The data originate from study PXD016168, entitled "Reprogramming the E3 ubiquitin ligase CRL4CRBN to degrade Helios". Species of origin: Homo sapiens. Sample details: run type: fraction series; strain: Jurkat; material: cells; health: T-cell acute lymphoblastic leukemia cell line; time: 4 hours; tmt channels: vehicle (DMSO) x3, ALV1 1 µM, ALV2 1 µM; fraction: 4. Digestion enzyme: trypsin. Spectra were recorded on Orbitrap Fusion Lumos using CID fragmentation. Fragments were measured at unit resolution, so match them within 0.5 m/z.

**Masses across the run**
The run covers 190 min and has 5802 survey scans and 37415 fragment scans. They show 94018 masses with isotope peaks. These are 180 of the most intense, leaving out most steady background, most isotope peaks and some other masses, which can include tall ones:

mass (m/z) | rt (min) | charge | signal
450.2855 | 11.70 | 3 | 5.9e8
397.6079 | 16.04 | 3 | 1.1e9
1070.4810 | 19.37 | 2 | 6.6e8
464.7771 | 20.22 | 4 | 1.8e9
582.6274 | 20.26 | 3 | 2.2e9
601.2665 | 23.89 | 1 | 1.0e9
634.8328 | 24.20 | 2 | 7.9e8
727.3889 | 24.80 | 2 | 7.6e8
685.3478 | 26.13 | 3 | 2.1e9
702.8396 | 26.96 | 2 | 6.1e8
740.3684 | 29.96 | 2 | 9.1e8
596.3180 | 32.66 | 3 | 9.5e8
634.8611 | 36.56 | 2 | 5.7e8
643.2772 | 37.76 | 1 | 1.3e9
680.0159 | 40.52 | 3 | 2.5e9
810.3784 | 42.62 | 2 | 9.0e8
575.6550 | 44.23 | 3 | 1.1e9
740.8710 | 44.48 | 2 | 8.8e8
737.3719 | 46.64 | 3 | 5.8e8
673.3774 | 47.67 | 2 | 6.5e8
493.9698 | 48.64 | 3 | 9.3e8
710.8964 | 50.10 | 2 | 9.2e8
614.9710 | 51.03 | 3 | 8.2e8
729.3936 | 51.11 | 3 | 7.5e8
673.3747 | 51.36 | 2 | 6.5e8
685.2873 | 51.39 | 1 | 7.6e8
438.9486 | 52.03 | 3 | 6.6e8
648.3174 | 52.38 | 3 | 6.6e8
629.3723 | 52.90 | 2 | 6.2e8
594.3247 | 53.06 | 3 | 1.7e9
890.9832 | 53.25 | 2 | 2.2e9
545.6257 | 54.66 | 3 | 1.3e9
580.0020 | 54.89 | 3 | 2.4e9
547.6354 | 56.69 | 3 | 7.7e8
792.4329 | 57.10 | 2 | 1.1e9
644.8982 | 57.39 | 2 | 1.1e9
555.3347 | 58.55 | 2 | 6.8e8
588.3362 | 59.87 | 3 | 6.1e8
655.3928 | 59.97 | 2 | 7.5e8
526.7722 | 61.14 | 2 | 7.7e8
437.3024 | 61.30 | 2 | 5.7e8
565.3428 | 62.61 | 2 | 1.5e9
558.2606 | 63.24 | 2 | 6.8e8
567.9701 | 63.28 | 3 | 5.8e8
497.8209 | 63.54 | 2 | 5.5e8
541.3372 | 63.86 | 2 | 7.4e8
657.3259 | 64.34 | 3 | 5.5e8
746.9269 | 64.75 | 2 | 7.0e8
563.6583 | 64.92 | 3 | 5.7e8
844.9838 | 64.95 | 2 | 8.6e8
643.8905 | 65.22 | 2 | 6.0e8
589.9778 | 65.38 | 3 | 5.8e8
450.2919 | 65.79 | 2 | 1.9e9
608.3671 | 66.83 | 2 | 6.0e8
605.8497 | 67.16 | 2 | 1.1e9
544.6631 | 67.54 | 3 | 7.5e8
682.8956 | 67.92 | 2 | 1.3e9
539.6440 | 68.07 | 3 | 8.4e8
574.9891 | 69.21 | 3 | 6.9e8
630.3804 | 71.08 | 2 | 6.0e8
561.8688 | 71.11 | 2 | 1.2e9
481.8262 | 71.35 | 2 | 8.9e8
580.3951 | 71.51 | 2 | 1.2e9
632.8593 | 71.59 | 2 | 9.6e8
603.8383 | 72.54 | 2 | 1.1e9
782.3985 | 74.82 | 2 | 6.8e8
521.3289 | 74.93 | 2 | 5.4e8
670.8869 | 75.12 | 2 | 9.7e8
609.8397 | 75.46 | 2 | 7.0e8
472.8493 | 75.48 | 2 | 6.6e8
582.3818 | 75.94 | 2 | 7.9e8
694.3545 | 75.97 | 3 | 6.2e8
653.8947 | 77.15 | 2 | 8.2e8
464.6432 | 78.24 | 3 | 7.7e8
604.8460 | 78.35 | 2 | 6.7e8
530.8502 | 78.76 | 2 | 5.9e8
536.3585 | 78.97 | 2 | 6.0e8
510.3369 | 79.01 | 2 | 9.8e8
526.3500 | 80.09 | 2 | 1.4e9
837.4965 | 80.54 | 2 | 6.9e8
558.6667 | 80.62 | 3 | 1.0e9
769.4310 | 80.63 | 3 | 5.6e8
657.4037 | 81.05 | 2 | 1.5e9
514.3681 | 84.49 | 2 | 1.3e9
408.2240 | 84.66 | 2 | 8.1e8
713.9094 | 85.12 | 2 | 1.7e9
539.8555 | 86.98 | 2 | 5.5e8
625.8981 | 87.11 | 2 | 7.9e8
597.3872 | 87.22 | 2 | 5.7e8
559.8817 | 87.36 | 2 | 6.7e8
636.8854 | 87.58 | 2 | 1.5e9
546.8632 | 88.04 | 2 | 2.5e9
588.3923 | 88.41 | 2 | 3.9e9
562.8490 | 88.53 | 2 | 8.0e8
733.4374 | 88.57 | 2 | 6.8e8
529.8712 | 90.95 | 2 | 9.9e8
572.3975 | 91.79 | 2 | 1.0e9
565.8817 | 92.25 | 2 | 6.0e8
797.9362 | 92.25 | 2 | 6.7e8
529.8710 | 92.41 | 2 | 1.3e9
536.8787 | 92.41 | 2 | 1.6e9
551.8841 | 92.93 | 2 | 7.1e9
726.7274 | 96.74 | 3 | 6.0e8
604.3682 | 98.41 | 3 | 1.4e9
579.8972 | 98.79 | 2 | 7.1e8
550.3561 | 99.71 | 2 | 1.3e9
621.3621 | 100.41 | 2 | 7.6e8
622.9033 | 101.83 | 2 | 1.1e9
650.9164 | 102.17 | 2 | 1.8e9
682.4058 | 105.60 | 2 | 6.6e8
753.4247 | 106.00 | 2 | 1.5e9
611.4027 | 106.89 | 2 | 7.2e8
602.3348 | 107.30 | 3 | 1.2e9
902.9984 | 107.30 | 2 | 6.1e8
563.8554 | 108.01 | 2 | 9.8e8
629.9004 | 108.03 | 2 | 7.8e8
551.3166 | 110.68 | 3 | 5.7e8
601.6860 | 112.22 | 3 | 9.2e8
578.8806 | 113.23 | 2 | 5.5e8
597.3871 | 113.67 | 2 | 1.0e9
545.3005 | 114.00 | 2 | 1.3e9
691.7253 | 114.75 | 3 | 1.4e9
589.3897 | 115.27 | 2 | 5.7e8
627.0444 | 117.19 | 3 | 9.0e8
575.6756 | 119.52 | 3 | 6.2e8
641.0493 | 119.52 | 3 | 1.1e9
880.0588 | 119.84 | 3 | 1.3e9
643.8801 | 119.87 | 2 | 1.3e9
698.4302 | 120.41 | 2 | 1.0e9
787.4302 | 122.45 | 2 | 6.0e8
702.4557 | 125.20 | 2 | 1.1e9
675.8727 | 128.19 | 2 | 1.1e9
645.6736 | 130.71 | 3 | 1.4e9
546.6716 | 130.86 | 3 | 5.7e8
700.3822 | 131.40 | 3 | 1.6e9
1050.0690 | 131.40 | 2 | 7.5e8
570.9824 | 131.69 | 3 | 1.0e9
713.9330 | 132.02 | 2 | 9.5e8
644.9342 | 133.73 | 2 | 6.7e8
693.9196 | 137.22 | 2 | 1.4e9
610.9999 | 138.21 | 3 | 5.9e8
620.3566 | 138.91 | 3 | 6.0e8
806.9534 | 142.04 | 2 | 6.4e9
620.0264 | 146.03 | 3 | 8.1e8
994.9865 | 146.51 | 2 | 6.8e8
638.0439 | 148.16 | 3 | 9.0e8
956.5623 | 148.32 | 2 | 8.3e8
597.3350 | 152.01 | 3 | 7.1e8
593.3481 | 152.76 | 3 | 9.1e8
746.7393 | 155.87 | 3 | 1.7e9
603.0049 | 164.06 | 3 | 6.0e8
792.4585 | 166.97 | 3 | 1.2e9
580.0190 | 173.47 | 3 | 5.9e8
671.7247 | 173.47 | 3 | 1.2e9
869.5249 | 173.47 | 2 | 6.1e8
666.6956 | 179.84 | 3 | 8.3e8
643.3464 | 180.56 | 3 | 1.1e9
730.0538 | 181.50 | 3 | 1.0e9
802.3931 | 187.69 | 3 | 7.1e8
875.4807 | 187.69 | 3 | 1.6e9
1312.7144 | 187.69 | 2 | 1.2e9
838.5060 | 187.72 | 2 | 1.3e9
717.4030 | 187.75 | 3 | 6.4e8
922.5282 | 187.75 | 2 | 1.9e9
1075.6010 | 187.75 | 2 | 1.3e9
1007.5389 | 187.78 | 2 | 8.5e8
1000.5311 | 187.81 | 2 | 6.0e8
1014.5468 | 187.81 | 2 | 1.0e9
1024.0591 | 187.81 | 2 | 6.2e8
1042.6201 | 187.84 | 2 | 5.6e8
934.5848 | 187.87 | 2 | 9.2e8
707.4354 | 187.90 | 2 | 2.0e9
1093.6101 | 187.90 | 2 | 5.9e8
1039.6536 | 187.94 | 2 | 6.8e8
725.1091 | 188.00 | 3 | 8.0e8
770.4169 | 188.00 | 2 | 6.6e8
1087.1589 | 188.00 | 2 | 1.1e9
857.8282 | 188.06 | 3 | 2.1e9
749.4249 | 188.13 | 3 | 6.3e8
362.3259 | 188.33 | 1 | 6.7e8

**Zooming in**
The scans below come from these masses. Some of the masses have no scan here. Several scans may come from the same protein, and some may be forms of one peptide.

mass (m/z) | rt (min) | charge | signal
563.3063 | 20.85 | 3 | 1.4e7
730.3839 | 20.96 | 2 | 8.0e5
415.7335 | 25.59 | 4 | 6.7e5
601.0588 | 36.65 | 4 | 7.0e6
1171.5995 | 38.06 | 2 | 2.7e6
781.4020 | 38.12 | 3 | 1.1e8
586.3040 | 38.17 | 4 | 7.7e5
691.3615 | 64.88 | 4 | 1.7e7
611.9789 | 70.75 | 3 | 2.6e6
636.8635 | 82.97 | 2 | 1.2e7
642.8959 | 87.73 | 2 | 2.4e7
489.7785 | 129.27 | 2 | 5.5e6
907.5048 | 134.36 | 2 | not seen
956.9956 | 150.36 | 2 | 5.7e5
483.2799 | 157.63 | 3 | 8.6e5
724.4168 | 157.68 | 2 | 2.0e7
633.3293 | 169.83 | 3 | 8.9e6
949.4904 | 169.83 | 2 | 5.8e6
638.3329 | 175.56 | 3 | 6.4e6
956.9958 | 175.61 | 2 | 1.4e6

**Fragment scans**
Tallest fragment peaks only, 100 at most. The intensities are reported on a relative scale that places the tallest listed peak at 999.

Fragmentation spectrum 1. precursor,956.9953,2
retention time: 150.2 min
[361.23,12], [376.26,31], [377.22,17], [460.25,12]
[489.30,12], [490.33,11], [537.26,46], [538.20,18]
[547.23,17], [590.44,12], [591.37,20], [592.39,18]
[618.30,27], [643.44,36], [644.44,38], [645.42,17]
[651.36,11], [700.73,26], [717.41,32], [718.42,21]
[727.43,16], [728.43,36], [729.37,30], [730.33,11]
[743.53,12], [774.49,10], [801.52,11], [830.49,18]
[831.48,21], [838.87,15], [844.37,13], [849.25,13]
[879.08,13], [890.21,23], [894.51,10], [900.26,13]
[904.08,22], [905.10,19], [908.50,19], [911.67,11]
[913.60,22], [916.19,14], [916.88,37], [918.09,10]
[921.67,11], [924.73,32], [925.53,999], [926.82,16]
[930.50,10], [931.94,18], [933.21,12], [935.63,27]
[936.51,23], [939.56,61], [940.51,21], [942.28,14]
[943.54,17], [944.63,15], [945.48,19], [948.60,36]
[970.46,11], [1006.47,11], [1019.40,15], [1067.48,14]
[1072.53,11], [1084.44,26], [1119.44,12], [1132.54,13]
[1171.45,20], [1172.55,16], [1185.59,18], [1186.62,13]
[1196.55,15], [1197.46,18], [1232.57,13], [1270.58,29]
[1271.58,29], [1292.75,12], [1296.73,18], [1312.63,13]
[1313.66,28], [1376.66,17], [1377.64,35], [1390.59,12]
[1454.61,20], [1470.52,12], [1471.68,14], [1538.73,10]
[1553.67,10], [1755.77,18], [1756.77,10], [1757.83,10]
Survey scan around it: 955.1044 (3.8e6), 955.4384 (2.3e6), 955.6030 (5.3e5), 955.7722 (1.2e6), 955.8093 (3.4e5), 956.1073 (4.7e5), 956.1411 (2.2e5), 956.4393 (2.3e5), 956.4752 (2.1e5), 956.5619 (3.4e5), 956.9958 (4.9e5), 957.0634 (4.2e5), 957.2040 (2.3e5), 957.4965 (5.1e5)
Proposed sequence: [TMT6plex]-MVSAVLNGM[Oxidation]LDQSFR [fairly confident]
Protein: DNA-dependent protein kinase catalytic subunit (PRKDC, P78527)
Peak annotations: 537.26 -> y4+; 618.30 -> b4+; 717.41 -> b5+; 538.20 -> y4+ isotope

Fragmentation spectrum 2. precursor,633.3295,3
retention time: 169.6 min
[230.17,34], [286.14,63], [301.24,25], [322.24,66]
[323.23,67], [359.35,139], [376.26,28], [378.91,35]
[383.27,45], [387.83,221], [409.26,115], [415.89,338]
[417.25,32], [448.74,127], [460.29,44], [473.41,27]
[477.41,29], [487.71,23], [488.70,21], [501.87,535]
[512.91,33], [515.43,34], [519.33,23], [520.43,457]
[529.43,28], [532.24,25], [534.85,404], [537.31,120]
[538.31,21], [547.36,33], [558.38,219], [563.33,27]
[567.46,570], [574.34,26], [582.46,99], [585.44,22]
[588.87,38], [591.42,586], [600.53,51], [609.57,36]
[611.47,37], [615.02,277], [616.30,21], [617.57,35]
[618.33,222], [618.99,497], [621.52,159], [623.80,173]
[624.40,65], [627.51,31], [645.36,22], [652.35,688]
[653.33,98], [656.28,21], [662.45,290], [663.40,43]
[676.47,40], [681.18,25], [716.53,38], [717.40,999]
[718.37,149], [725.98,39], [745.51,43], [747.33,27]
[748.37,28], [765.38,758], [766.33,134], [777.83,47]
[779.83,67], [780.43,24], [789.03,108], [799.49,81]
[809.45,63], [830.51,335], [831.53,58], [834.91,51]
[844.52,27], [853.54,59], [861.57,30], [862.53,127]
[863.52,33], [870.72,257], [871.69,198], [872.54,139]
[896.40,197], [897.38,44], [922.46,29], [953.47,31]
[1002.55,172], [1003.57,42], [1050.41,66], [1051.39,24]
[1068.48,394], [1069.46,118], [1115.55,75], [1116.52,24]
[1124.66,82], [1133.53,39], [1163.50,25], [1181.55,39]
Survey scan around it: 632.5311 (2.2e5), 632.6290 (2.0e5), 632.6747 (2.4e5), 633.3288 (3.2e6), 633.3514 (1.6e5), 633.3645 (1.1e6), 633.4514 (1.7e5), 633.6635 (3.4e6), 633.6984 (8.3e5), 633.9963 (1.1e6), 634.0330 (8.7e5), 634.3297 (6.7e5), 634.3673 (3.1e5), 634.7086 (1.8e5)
Compared with scan 1, the neutral mass is about 15.01 Da lighter. The peaks in common include that scan's b4+, b5+ and y4+.
Proposed sequence: [TMT6plex]-MVSAVLN[Deamidated]GMLDQSFR [confident]
Protein: DNA-dependent protein kinase catalytic subunit (PRKDC, P78527)
Peak annotations: 322.24 -> y2+; 409.26 -> y3+; 537.31 -> y4+; 652.35 -> y5+; 765.38 -> y6+; 896.40 -> y7+; 448.74 -> y7++; 953.47 -> y8+; 477.41 -> y8++; 1068.48 -> y9+; 534.85 -> y9++; 1181.55 -> y10+; 591.42 -> y10++; 676.47 -> y12++; 460.29 -> b2+; 547.36 -> b3+; 618.33 -> b4+; 717.40 -> b5+; 359.35 -> b5++; 830.51 -> b6+; 415.89 -> b6++; 1002.55 -> b8+; 501.87 -> b8++; 1133.53 -> b9+; 567.46 -> b9++; 623.80 -> b10++; 789.03 -> b13++; 862.53 -> b14++; 747.33 -> y6-H2O+; 748.37 -> y6-NH3+; 582.46 -> y10-H2O++; 1115.55 -> b9-H2O+; 558.38 -> b9-H2O++; 615.02 -> b10-H2O++; 538.31 -> y4+ isotope; 653.33 -> y5+ isotope; 718.37 -> b5+ isotope; 766.33 -> y6+ isotope; 831.53 -> b6+ isotope; 897.38 -> y7+ isotope; 1003.57 -> b8+ isotope; 1069.46 -> y9+ isotope

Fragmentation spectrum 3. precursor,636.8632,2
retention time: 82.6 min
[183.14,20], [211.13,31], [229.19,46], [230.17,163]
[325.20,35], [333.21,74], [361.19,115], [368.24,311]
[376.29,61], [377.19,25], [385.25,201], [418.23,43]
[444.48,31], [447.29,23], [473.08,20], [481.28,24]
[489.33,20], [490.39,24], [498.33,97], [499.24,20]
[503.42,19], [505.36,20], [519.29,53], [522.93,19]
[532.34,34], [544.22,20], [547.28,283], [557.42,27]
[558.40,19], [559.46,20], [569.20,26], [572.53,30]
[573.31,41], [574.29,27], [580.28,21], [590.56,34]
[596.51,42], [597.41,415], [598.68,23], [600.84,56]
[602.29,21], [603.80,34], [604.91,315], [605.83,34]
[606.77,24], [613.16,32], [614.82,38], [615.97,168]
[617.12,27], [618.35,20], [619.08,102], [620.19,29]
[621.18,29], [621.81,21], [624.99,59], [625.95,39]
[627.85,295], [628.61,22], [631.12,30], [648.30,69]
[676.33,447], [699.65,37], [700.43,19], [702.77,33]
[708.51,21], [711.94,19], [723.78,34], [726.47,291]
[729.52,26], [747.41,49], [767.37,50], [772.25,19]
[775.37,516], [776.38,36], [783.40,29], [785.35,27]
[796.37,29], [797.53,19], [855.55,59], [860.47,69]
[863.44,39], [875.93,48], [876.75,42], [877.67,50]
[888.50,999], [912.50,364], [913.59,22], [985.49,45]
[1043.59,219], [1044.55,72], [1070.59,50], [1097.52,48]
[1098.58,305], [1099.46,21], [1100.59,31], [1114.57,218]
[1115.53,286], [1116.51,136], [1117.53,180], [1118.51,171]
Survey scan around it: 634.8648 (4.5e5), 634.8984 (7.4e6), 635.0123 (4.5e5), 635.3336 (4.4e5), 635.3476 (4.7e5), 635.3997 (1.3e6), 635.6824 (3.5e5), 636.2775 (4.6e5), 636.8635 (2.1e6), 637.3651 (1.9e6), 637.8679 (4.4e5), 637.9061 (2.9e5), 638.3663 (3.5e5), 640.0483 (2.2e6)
Proposed sequence: [TMT6plex]-MGEEVIPLR [confident]
Protein: La-related protein 7 (LARP7, Q4G0J3)
Peak annotations: 385.25 -> y3+; 498.33 -> y4+; 597.41 -> y5+; 726.47 -> y6+; 855.55 -> y7+; 912.50 -> y8+; 361.19 -> b1+; 418.23 -> b2+; 547.28 -> b3+; 676.33 -> b4+; 775.37 -> b5+; 888.50 -> b6+; 985.49 -> b7+; 1098.58 -> b8+; 368.24 -> y3-NH3+; 481.28 -> y4-NH3+; 708.51 -> y6-H2O+; 333.21 -> a1+; 519.29 -> a3+; 648.30 -> a4+; 747.41 -> a5+; 860.47 -> a6+; 1070.59 -> a8+; 627.85 -> precursor-H2O++; 499.24 -> y4+ isotope; 776.38 -> b5+ isotope; 913.59 -> y8+ isotope; 1099.46 -> b8+ isotope

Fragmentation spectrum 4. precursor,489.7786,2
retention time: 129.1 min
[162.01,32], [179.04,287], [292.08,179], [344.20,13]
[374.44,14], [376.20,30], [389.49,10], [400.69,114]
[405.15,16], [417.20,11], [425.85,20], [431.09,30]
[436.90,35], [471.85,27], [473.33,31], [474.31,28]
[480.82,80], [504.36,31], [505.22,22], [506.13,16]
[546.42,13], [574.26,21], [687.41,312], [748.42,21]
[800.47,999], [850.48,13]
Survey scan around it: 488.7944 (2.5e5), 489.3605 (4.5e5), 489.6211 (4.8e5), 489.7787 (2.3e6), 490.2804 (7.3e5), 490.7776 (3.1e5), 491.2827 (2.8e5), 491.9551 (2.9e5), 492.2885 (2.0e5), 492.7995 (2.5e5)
Proposed sequence: [TMT6plex]-GLSSLLC[Carbamidomethyl] [fairly confident]
Protein: DNA-dependent protein kinase catalytic subunit (PRKDC, P78527)
Peak annotations: 179.04 -> y1+; 292.08 -> y2+; 405.15 -> y3+; 574.26 -> b4+; 687.41 -> b5+; 800.47 -> b6+; 162.01 -> y1-NH3+; 480.82 -> precursor-H2O++

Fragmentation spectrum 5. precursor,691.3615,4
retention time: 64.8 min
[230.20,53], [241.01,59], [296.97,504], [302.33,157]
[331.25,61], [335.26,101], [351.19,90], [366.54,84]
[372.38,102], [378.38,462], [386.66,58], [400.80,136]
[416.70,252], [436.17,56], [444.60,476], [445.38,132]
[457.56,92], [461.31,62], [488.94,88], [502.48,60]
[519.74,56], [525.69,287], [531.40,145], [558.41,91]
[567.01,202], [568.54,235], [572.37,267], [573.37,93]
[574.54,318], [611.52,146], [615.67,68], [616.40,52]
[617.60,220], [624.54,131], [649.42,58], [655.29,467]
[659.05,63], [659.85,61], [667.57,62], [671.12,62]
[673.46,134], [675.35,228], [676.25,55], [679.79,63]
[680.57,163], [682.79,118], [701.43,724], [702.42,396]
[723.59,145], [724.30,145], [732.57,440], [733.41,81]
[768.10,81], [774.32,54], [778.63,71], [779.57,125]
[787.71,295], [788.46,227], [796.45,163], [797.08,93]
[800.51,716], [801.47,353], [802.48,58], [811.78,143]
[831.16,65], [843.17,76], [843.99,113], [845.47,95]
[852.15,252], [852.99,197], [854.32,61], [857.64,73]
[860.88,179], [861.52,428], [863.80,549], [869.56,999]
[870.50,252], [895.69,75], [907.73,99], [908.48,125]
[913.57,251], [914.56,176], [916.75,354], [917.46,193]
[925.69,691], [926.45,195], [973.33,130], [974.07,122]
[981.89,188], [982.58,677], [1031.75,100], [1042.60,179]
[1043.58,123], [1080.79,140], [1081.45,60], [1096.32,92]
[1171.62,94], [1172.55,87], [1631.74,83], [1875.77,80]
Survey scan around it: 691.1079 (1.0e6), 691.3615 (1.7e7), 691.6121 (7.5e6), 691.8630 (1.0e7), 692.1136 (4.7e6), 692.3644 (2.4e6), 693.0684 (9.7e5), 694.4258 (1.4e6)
Proposed sequence: [TMT6plex]-TIQEVLEEQSEDEDREAK[TMT6plex]R [confident]
Protein: DNA ligase 1 (LIG1, P18858)
Peak annotations: 302.33 -> y3++; 502.48 -> y6++; 567.01 -> y7++; 624.54 -> y8++; 488.94 -> y10+++; 796.45 -> y11++; 531.40 -> y11+++; 860.88 -> y12++; 574.54 -> y12+++; 925.69 -> y13++; 617.60 -> y13+++; 981.89 -> y14++; 655.29 -> y14+++; 1031.75 -> y15++; 1096.32 -> y16++; 811.78 -> y18+++; 331.25 -> b1+; 572.37 -> b3+; 701.43 -> b4+; 351.19 -> b4++; 800.51 -> b5+; 400.80 -> b5++; 913.57 -> b6+; 1042.60 -> b7+; 1171.62 -> b8+; 1080.79 -> b16++; 863.80 -> b18+++; 679.79 -> y9-H2O++; 723.59 -> y10-H2O++; 852.15 -> y12-H2O++; 895.69 -> b6-H2O+; 673.46 -> a4+; 732.57 -> y4+ or y10++; 573.37 -> b3+ isotope; 702.42 -> b4+ isotope; 801.47 -> b5+ isotope; 914.56 -> b6+ isotope; 1043.58 -> b7+ isotope; 1172.55 -> b8+ isotope

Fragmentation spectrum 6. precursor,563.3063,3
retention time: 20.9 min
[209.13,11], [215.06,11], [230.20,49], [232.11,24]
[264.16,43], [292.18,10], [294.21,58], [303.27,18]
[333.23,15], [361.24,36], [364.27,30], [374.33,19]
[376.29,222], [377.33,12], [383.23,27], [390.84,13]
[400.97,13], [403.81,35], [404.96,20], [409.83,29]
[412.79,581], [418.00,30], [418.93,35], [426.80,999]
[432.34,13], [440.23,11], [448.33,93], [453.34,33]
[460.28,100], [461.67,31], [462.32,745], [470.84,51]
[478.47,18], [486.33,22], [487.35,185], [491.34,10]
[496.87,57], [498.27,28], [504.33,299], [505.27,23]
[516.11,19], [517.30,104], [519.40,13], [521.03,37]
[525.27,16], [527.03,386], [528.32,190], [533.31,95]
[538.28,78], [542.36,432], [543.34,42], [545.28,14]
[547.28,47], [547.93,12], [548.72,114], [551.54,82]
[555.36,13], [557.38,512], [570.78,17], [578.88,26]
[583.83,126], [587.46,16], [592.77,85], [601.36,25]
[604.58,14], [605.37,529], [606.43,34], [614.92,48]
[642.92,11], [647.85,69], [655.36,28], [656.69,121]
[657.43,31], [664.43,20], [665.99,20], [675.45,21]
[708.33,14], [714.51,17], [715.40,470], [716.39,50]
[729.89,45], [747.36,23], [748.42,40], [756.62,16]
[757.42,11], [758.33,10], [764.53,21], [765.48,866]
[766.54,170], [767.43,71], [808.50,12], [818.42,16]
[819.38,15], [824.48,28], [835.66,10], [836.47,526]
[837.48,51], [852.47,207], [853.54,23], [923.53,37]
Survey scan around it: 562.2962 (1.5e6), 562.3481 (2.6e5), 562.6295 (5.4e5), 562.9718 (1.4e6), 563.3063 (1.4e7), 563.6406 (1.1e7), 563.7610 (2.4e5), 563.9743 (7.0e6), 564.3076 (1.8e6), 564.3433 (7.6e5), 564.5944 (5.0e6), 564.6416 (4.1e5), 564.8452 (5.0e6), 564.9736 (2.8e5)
Proposed sequence: not identified

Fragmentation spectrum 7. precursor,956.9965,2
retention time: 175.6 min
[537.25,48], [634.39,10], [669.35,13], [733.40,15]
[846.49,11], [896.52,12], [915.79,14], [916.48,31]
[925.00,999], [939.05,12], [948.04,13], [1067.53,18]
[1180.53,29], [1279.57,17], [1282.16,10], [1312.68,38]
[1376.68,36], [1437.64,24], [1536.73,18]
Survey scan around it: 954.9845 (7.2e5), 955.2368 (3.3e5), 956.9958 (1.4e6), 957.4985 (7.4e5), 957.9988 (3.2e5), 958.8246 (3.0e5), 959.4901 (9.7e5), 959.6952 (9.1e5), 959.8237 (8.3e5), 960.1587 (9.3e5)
Proposed sequence: [TMT6plex]-M[Oxidation]VSAVLNGMLDQSFR [fairly confident]
Protein: DNA-dependent protein kinase catalytic subunit (PRKDC, P78527)
Peak annotations: 537.25 -> y4+; 1180.53 -> y10+; 1437.64 -> y13+; 733.40 -> b5+; 846.49 -> b6+; 1376.68 -> b11+

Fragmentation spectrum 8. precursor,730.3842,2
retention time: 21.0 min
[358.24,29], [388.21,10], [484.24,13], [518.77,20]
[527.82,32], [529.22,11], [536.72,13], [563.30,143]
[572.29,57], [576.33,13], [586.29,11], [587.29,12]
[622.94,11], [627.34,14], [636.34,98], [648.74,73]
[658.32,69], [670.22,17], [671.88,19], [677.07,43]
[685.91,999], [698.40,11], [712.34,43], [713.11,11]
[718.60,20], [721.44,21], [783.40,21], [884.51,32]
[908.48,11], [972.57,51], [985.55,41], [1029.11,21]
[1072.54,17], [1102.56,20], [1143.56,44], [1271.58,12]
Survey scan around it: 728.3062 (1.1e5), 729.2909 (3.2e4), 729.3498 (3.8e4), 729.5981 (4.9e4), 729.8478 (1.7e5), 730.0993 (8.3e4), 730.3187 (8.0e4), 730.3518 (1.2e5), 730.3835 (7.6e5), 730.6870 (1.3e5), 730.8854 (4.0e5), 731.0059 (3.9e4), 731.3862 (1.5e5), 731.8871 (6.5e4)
Proposed sequence: [TMT6plex]-QPEQATTSAQVA [fairly confident]
Protein: DNA ligase 1 (LIG1, P18858)
Peak annotations: 388.21 -> y4+; 1102.56 -> y11+; 358.24 -> b1+; 712.34 -> b4+; 783.40 -> b5+; 884.51 -> b6+; 985.55 -> b7+; 1072.54 -> b8+; 1143.56 -> b9+; 636.34 -> b10++; 721.44 -> precursor-H2O++

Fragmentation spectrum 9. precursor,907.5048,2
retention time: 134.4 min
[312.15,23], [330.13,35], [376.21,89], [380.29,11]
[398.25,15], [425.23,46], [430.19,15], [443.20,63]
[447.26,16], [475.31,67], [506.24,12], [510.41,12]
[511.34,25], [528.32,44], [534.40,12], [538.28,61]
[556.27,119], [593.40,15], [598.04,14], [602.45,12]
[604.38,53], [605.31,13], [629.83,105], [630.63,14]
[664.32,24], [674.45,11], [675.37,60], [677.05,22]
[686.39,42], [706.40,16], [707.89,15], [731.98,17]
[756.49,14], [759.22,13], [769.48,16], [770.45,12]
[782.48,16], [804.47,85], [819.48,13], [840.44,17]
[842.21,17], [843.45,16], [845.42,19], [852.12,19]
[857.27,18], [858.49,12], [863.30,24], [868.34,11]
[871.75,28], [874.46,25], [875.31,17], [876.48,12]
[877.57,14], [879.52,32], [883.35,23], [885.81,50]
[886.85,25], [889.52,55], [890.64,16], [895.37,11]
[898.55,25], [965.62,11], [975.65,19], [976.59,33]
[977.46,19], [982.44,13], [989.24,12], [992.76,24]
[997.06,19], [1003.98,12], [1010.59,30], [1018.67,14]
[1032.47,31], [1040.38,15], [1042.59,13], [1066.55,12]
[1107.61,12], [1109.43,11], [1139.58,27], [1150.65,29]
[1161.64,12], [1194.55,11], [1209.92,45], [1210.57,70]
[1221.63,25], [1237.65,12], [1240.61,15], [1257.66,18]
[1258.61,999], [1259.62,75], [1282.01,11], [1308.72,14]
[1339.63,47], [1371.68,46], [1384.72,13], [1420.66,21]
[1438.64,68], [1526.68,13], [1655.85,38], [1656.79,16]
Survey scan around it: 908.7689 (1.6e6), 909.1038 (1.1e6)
Proposed sequence: LSELLPEEVEAEVK[TMT6plex] [confident]
Protein: Nucleolar protein 58 (NOP58, Q9Y2X3)
Peak annotations: 376.21 -> y1+; 475.31 -> y2+; 604.38 -> y3+; 675.37 -> y4+; 804.47 -> y5+; 1032.47 -> y7+; 1258.61 -> y9+; 629.83 -> y9++; 1371.68 -> y10+; 686.39 -> y10++; 330.13 -> b3+; 443.20 -> b4+; 556.27 -> b5+; 1010.59 -> b9+; 1139.58 -> b10+; 1210.57 -> b11+; 1339.63 -> b12+; 1438.64 -> b13+; 312.15 -> b3-H2O+; 425.23 -> b4-H2O+; 538.28 -> b5-H2O+; 1420.66 -> b13-H2O+; 528.32 -> a5+; 883.35 -> a8+; 898.55 -> precursor-H2O++; 605.31 -> y3+ isotope; 1259.62 -> y9+ isotope

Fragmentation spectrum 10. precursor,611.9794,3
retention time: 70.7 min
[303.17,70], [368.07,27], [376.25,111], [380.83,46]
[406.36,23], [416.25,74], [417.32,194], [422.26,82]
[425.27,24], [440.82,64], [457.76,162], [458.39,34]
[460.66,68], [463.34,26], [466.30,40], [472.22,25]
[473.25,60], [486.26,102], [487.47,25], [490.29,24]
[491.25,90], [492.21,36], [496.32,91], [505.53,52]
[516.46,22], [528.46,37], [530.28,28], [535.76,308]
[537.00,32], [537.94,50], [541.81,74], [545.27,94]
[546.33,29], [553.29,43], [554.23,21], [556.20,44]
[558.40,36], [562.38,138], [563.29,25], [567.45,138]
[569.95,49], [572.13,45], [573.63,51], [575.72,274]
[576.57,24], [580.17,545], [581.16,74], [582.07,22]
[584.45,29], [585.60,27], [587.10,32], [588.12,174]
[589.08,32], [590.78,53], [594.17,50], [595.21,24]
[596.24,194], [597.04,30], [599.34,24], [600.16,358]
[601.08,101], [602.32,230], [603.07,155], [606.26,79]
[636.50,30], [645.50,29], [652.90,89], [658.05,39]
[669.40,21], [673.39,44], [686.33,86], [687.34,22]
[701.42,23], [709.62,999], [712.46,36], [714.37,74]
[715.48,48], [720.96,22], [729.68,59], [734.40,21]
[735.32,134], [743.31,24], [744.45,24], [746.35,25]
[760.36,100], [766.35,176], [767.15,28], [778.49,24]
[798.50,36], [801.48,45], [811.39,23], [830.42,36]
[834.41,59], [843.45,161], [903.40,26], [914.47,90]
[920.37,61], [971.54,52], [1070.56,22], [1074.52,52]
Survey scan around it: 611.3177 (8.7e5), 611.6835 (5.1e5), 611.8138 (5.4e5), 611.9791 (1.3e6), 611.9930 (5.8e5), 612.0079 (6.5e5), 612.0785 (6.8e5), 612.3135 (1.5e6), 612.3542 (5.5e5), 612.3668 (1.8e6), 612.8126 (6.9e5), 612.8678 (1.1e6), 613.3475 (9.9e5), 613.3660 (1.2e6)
Proposed sequence: [TMT6plex]-ELELEAC[Carbamidomethyl]SQELQR [fairly confident]
Protein: Leucine zipper putative tumor suppressor 2 (LZTS2, Q9BRK4)
Peak annotations: 303.17 -> y2+; 416.25 -> y3+; 545.27 -> y4+; 760.36 -> y6+; 920.37 -> y7+; 496.32 -> y8++; 472.22 -> b2+; 714.37 -> b4+; 843.45 -> b5+; 422.26 -> b5++; 914.47 -> b6+; 457.76 -> b6++; 1074.52 -> b7+; 709.62 -> b10++; 766.35 -> b11++; 546.33 -> y4+ isotope

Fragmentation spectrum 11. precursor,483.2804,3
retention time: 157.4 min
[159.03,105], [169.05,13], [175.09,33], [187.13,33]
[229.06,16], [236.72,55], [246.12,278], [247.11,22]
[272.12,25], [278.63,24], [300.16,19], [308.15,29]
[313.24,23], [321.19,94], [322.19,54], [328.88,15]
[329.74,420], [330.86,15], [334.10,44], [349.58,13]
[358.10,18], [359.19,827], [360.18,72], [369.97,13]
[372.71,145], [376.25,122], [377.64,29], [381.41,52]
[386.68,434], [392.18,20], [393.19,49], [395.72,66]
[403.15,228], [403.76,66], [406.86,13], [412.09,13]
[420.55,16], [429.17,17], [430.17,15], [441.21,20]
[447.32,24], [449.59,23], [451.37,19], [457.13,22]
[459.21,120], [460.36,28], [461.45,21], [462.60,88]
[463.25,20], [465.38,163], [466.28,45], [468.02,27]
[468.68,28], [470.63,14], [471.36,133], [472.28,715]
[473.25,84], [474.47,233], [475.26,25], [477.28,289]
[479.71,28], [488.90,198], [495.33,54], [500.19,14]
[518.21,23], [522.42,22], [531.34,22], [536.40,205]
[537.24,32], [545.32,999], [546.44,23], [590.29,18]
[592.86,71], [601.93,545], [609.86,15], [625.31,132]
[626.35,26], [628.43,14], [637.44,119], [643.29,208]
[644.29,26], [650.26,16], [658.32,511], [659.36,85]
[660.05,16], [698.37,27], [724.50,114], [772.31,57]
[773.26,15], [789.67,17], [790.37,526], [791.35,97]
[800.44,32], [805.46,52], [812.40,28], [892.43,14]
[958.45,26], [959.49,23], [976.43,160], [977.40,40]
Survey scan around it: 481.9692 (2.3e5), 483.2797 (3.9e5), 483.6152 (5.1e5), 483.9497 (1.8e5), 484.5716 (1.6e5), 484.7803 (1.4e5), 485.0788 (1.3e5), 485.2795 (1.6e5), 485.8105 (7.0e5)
Proposed sequence: [TMT6plex]-QTPSFWILAR [confident]
Protein: NEDD8-activating enzyme E1 regulatory subunit (NAE1, Q13564)
Peak annotations: 175.09 -> y1+; 246.12 -> y2+; 359.19 -> y3+; 472.28 -> y4+; 658.32 -> y5+; 329.74 -> y5++; 805.46 -> y6+; 403.15 -> y6++; 892.43 -> y7+; 495.33 -> y8++; 459.21 -> b2+; 643.29 -> b4+; 790.37 -> b5+; 395.72 -> b5++; 976.43 -> b6+; 488.90 -> b6++; 545.32 -> b7++; 601.93 -> b8++; 637.44 -> b9++; 441.21 -> b2-H2O+; 625.31 -> b4-H2O+; 386.68 -> b5-H2O++; 958.45 -> b6-H2O+; 536.40 -> b7-H2O++; 477.28 -> precursor-H2O+++; 159.03 -> immonium W; 360.18 -> y3+ isotope; 460.36 -> b2+ isotope; 473.25 -> y4+ isotope; 644.29 -> b4+ isotope; 659.36 -> y5+ isotope; 791.35 -> b5+ isotope; 977.40 -> b6+ isotope

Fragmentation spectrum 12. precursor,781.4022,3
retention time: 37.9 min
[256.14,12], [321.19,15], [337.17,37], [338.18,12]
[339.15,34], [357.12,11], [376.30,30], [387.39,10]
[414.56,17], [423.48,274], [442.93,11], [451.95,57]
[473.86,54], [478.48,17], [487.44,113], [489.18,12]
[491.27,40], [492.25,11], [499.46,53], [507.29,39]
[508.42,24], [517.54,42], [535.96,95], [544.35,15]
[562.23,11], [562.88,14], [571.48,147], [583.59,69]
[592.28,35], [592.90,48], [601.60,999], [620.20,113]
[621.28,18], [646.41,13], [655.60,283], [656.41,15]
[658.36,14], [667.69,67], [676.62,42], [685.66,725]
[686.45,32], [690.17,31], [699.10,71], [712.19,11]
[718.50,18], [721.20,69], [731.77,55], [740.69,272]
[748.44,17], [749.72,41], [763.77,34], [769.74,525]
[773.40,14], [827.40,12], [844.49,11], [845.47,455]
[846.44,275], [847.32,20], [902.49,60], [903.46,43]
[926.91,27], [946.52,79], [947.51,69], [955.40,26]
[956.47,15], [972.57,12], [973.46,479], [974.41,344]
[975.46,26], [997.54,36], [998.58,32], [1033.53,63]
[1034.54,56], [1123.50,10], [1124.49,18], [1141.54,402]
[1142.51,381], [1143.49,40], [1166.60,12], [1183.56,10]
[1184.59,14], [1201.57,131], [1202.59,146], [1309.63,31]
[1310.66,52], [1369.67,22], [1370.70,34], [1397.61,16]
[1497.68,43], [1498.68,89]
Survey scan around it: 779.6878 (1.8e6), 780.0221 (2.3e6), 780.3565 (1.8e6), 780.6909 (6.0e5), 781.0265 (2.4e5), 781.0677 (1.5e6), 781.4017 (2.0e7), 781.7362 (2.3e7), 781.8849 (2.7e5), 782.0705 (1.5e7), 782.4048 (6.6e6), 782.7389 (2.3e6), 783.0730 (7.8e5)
Proposed sequence: [TMT6plex]-SLNGGDEAPAPASTPQEDK[TMT6plex] [confident]
Protein: Differentially expressed in FDCP 6 homolog (DEF6, Q9H4E7)
Peak annotations: 376.30 -> y1+; 491.27 -> y2+; 845.47 -> y5+; 423.48 -> y5++; 946.52 -> y6+; 473.86 -> y6++; 1033.53 -> y7+; 1201.57 -> y9+; 601.60 -> y9++; 1369.67 -> y11+; 685.66 -> y11++; 902.49 -> b7+; 973.46 -> b8+; 487.44 -> b8++; 535.96 -> b9++; 1141.54 -> b10+; 571.48 -> b10++; 1309.63 -> b12+; 655.60 -> b12++; 1497.68 -> b14+; 592.28 -> y9-H2O++; 955.40 -> b8-H2O+; 740.69 -> b14-H2O++; 620.20 -> y3+ or b11++; 492.25 -> y2+ isotope; 846.44 -> y5+ isotope; 903.46 -> b7+ isotope; 956.47 -> b8-H2O+ isotope; 974.41 -> b8+ isotope

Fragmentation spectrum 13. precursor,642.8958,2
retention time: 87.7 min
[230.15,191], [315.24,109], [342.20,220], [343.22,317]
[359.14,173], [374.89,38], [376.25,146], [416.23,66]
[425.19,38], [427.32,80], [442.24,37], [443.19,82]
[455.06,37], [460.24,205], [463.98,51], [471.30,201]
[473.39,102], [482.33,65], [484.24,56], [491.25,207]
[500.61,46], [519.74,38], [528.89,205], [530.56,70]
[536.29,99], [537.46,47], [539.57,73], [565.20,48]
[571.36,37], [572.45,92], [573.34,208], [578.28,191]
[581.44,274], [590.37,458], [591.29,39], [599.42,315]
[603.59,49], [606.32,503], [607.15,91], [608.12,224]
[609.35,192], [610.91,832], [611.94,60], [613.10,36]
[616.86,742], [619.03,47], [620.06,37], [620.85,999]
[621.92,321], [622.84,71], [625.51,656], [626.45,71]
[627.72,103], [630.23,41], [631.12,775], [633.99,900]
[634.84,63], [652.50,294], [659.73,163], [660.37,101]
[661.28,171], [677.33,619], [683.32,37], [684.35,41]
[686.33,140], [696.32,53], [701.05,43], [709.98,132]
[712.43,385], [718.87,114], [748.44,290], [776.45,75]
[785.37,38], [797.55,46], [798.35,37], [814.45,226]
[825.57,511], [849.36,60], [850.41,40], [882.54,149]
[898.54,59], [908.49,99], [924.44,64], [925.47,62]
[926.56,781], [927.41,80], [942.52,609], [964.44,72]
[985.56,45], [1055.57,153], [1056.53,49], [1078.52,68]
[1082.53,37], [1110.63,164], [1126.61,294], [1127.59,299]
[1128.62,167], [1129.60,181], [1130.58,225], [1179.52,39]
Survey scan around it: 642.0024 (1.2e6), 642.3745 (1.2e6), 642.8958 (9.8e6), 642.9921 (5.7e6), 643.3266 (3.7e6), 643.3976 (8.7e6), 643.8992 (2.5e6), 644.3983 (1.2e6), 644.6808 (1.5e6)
Proposed sequence: [TMT6plex]-LQQLLTPSR [confident]
Protein: DENN domain-containing protein 4B (DENND4B, O75064)
Peak annotations: 359.14 -> y3+; 460.24 -> y4+; 573.34 -> y5+; 686.33 -> y6+; 814.45 -> y7+; 942.52 -> y8+; 343.22 -> b1+; 471.30 -> b2+; 599.42 -> b3+; 712.43 -> b4+; 825.57 -> b5+; 926.56 -> b6+; 1110.63 -> b8+; 342.20 -> y3-NH3+; 442.24 -> y4-H2O+; 924.44 -> y8-H2O+; 908.49 -> b6-H2O+; 315.24 -> a1+; 571.36 -> a3+; 898.54 -> a6+; 443.19 -> y4-NH3+ or a2+; 633.99 -> precursor-H2O++; 927.41 -> b6+ isotope

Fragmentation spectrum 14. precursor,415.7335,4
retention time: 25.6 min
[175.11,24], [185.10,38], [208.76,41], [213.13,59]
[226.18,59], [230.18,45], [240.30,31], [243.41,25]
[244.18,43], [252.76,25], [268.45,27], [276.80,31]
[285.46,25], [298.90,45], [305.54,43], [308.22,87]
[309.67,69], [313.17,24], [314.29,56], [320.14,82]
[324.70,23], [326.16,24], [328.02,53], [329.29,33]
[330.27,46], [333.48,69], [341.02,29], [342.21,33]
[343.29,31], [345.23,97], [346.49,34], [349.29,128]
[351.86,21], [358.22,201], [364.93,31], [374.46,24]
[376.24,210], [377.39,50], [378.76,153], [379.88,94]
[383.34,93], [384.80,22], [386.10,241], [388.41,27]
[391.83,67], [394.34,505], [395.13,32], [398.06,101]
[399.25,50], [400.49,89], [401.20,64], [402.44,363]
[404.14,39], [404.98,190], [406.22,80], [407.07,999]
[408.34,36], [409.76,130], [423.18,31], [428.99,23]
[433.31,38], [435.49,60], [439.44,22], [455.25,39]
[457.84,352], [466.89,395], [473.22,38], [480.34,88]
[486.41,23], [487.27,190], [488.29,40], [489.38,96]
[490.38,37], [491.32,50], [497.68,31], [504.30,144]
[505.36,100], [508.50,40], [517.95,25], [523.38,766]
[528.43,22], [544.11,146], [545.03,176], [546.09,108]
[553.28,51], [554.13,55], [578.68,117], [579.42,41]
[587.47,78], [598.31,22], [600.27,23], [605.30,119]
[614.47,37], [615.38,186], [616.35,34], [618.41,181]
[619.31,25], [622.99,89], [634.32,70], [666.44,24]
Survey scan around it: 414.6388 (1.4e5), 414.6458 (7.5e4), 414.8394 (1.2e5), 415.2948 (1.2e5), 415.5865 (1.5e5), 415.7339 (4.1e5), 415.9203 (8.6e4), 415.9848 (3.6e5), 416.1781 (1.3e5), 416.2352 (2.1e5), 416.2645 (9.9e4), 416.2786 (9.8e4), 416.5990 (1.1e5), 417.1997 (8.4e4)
Proposed sequence: [TMT6plex]-QEQLEHLHAGLR [confident]
Protein: Transcription factor HIVEP2 (HIVEP2, P31629)
Peak annotations: 175.11 -> y1+; 345.23 -> y3+; 553.28 -> y5+; 666.44 -> y6+; 402.44 -> y7++; 466.89 -> y8++; 523.38 -> y9++; 358.22 -> b1+; 487.27 -> b2+; 615.38 -> b3+; 622.99 -> b8++; 488.29 -> b2+ isotope; 616.35 -> b3+ isotope

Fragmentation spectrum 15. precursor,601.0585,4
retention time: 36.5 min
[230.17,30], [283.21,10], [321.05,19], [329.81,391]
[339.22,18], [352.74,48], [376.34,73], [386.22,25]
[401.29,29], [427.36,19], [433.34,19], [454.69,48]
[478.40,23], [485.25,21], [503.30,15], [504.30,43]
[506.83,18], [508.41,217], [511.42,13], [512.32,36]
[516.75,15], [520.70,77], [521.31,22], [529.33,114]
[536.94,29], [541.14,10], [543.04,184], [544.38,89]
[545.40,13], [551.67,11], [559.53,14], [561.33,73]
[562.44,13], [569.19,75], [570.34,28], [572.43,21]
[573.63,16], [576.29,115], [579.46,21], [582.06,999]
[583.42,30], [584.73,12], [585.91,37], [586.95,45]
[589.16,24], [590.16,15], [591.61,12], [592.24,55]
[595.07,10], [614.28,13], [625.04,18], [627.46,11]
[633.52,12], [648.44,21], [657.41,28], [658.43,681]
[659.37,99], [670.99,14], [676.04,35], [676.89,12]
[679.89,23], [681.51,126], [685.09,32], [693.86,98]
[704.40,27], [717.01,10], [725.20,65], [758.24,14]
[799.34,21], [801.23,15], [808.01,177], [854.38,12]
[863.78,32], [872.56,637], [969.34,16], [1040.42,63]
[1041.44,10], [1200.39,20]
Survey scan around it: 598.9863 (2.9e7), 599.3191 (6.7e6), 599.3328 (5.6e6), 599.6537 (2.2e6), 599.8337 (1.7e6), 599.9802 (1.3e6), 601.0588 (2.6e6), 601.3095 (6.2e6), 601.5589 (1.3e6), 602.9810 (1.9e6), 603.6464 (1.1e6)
Proposed sequence: NNYHPVEDAC[Carbamidomethyl]WK[TMT6plex]PGQK[TMT6plex] [confident]
Protein: DNA ligase 1 (LIG1, P18858)
Peak annotations: 376.34 -> y1+; 504.30 -> y2+; 561.33 -> y3+; 658.43 -> y4+; 329.81 -> y4++; 508.41 -> y5++; 681.51 -> y7++; 529.33 -> b4+; 969.34 -> b8+; 485.25 -> b8++; 1040.42 -> b9+; 520.70 -> b9++; 1200.39 -> b10+; 693.86 -> b11++; 872.56 -> b12++; 582.06 -> b12+++; 544.38 -> y3-NH3+; 576.29 -> b12-H2O+++ or b12-NH3+++; 545.40 -> y3-NH3+ isotope; 562.44 -> y3+ isotope; 659.37 -> y4+ isotope; 1041.44 -> b9+ isotope

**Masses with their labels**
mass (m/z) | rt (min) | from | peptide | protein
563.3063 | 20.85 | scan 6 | no label | -
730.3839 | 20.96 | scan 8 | [TMT6plex]-QPEQATTSAQVA | LIG1
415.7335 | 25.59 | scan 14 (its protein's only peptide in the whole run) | [TMT6plex]-QEQLEHLHAGLR | HIVEP2 (rests on one peptide)
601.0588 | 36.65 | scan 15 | NNYHPVEDAC[Carbamidomethyl]WK[TMT6plex]PGQK[TMT6plex] | LIG1
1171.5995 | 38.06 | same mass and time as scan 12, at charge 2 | [TMT6plex]-SLNGGDEAPAPASTPQEDK[TMT6plex] | DEF6
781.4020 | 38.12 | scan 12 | [TMT6plex]-SLNGGDEAPAPASTPQEDK[TMT6plex] | DEF6
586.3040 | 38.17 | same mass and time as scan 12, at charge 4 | [TMT6plex]-SLNGGDEAPAPASTPQEDK[TMT6plex] | DEF6
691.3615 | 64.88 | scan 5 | [TMT6plex]-TIQEVLEEQSEDEDREAK[TMT6plex]R | LIG1
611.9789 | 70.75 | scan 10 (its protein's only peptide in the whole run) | [TMT6plex]-ELELEAC[Carbamidomethyl]SQELQR | LZTS2 (rests on one peptide)
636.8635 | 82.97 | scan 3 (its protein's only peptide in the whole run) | [TMT6plex]-MGEEVIPLR | LARP7 (rests on one peptide)
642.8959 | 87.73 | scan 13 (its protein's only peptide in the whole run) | [TMT6plex]-LQQLLTPSR | DENND4B (rests on one peptide)
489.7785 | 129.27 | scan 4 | [TMT6plex]-GLSSLLC[Carbamidomethyl] | PRKDC
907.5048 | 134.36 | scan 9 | LSELLPEEVEAEVK[TMT6plex] | NOP58
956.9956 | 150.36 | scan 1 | [TMT6plex]-MVSAVLNGM[Oxidation]LDQSFR | PRKDC
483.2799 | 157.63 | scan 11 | [TMT6plex]-QTPSFWILAR | NAE1
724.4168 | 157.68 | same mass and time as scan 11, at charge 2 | [TMT6plex]-QTPSFWILAR | NAE1
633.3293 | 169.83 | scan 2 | [TMT6plex]-MVSAVLN[Deamidated]GMLDQSFR | PRKDC
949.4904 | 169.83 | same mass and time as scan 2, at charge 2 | [TMT6plex]-MVSAVLN[Deamidated]GMLDQSFR | PRKDC
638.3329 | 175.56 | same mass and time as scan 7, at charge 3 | [TMT6plex]-M[Oxidation]VSAVLNGMLDQSFR | PRKDC
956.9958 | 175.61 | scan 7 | [TMT6plex]-M[Oxidation]VSAVLNGMLDQSFR | PRKDC

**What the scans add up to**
- Scans 1, 2, 4 and 7: 2 peptides of DNA-dependent protein kinase catalytic subunit (PRKDC, P78527). These scans cover residues 226-232 and 1592-1606 of its 4128 residues.
- Scans 5, 8 and 15: 3 peptides of DNA ligase 1 (LIG1, P18858). These scans cover residues 132-150, 271-286 and 883-894 of its 919 residues.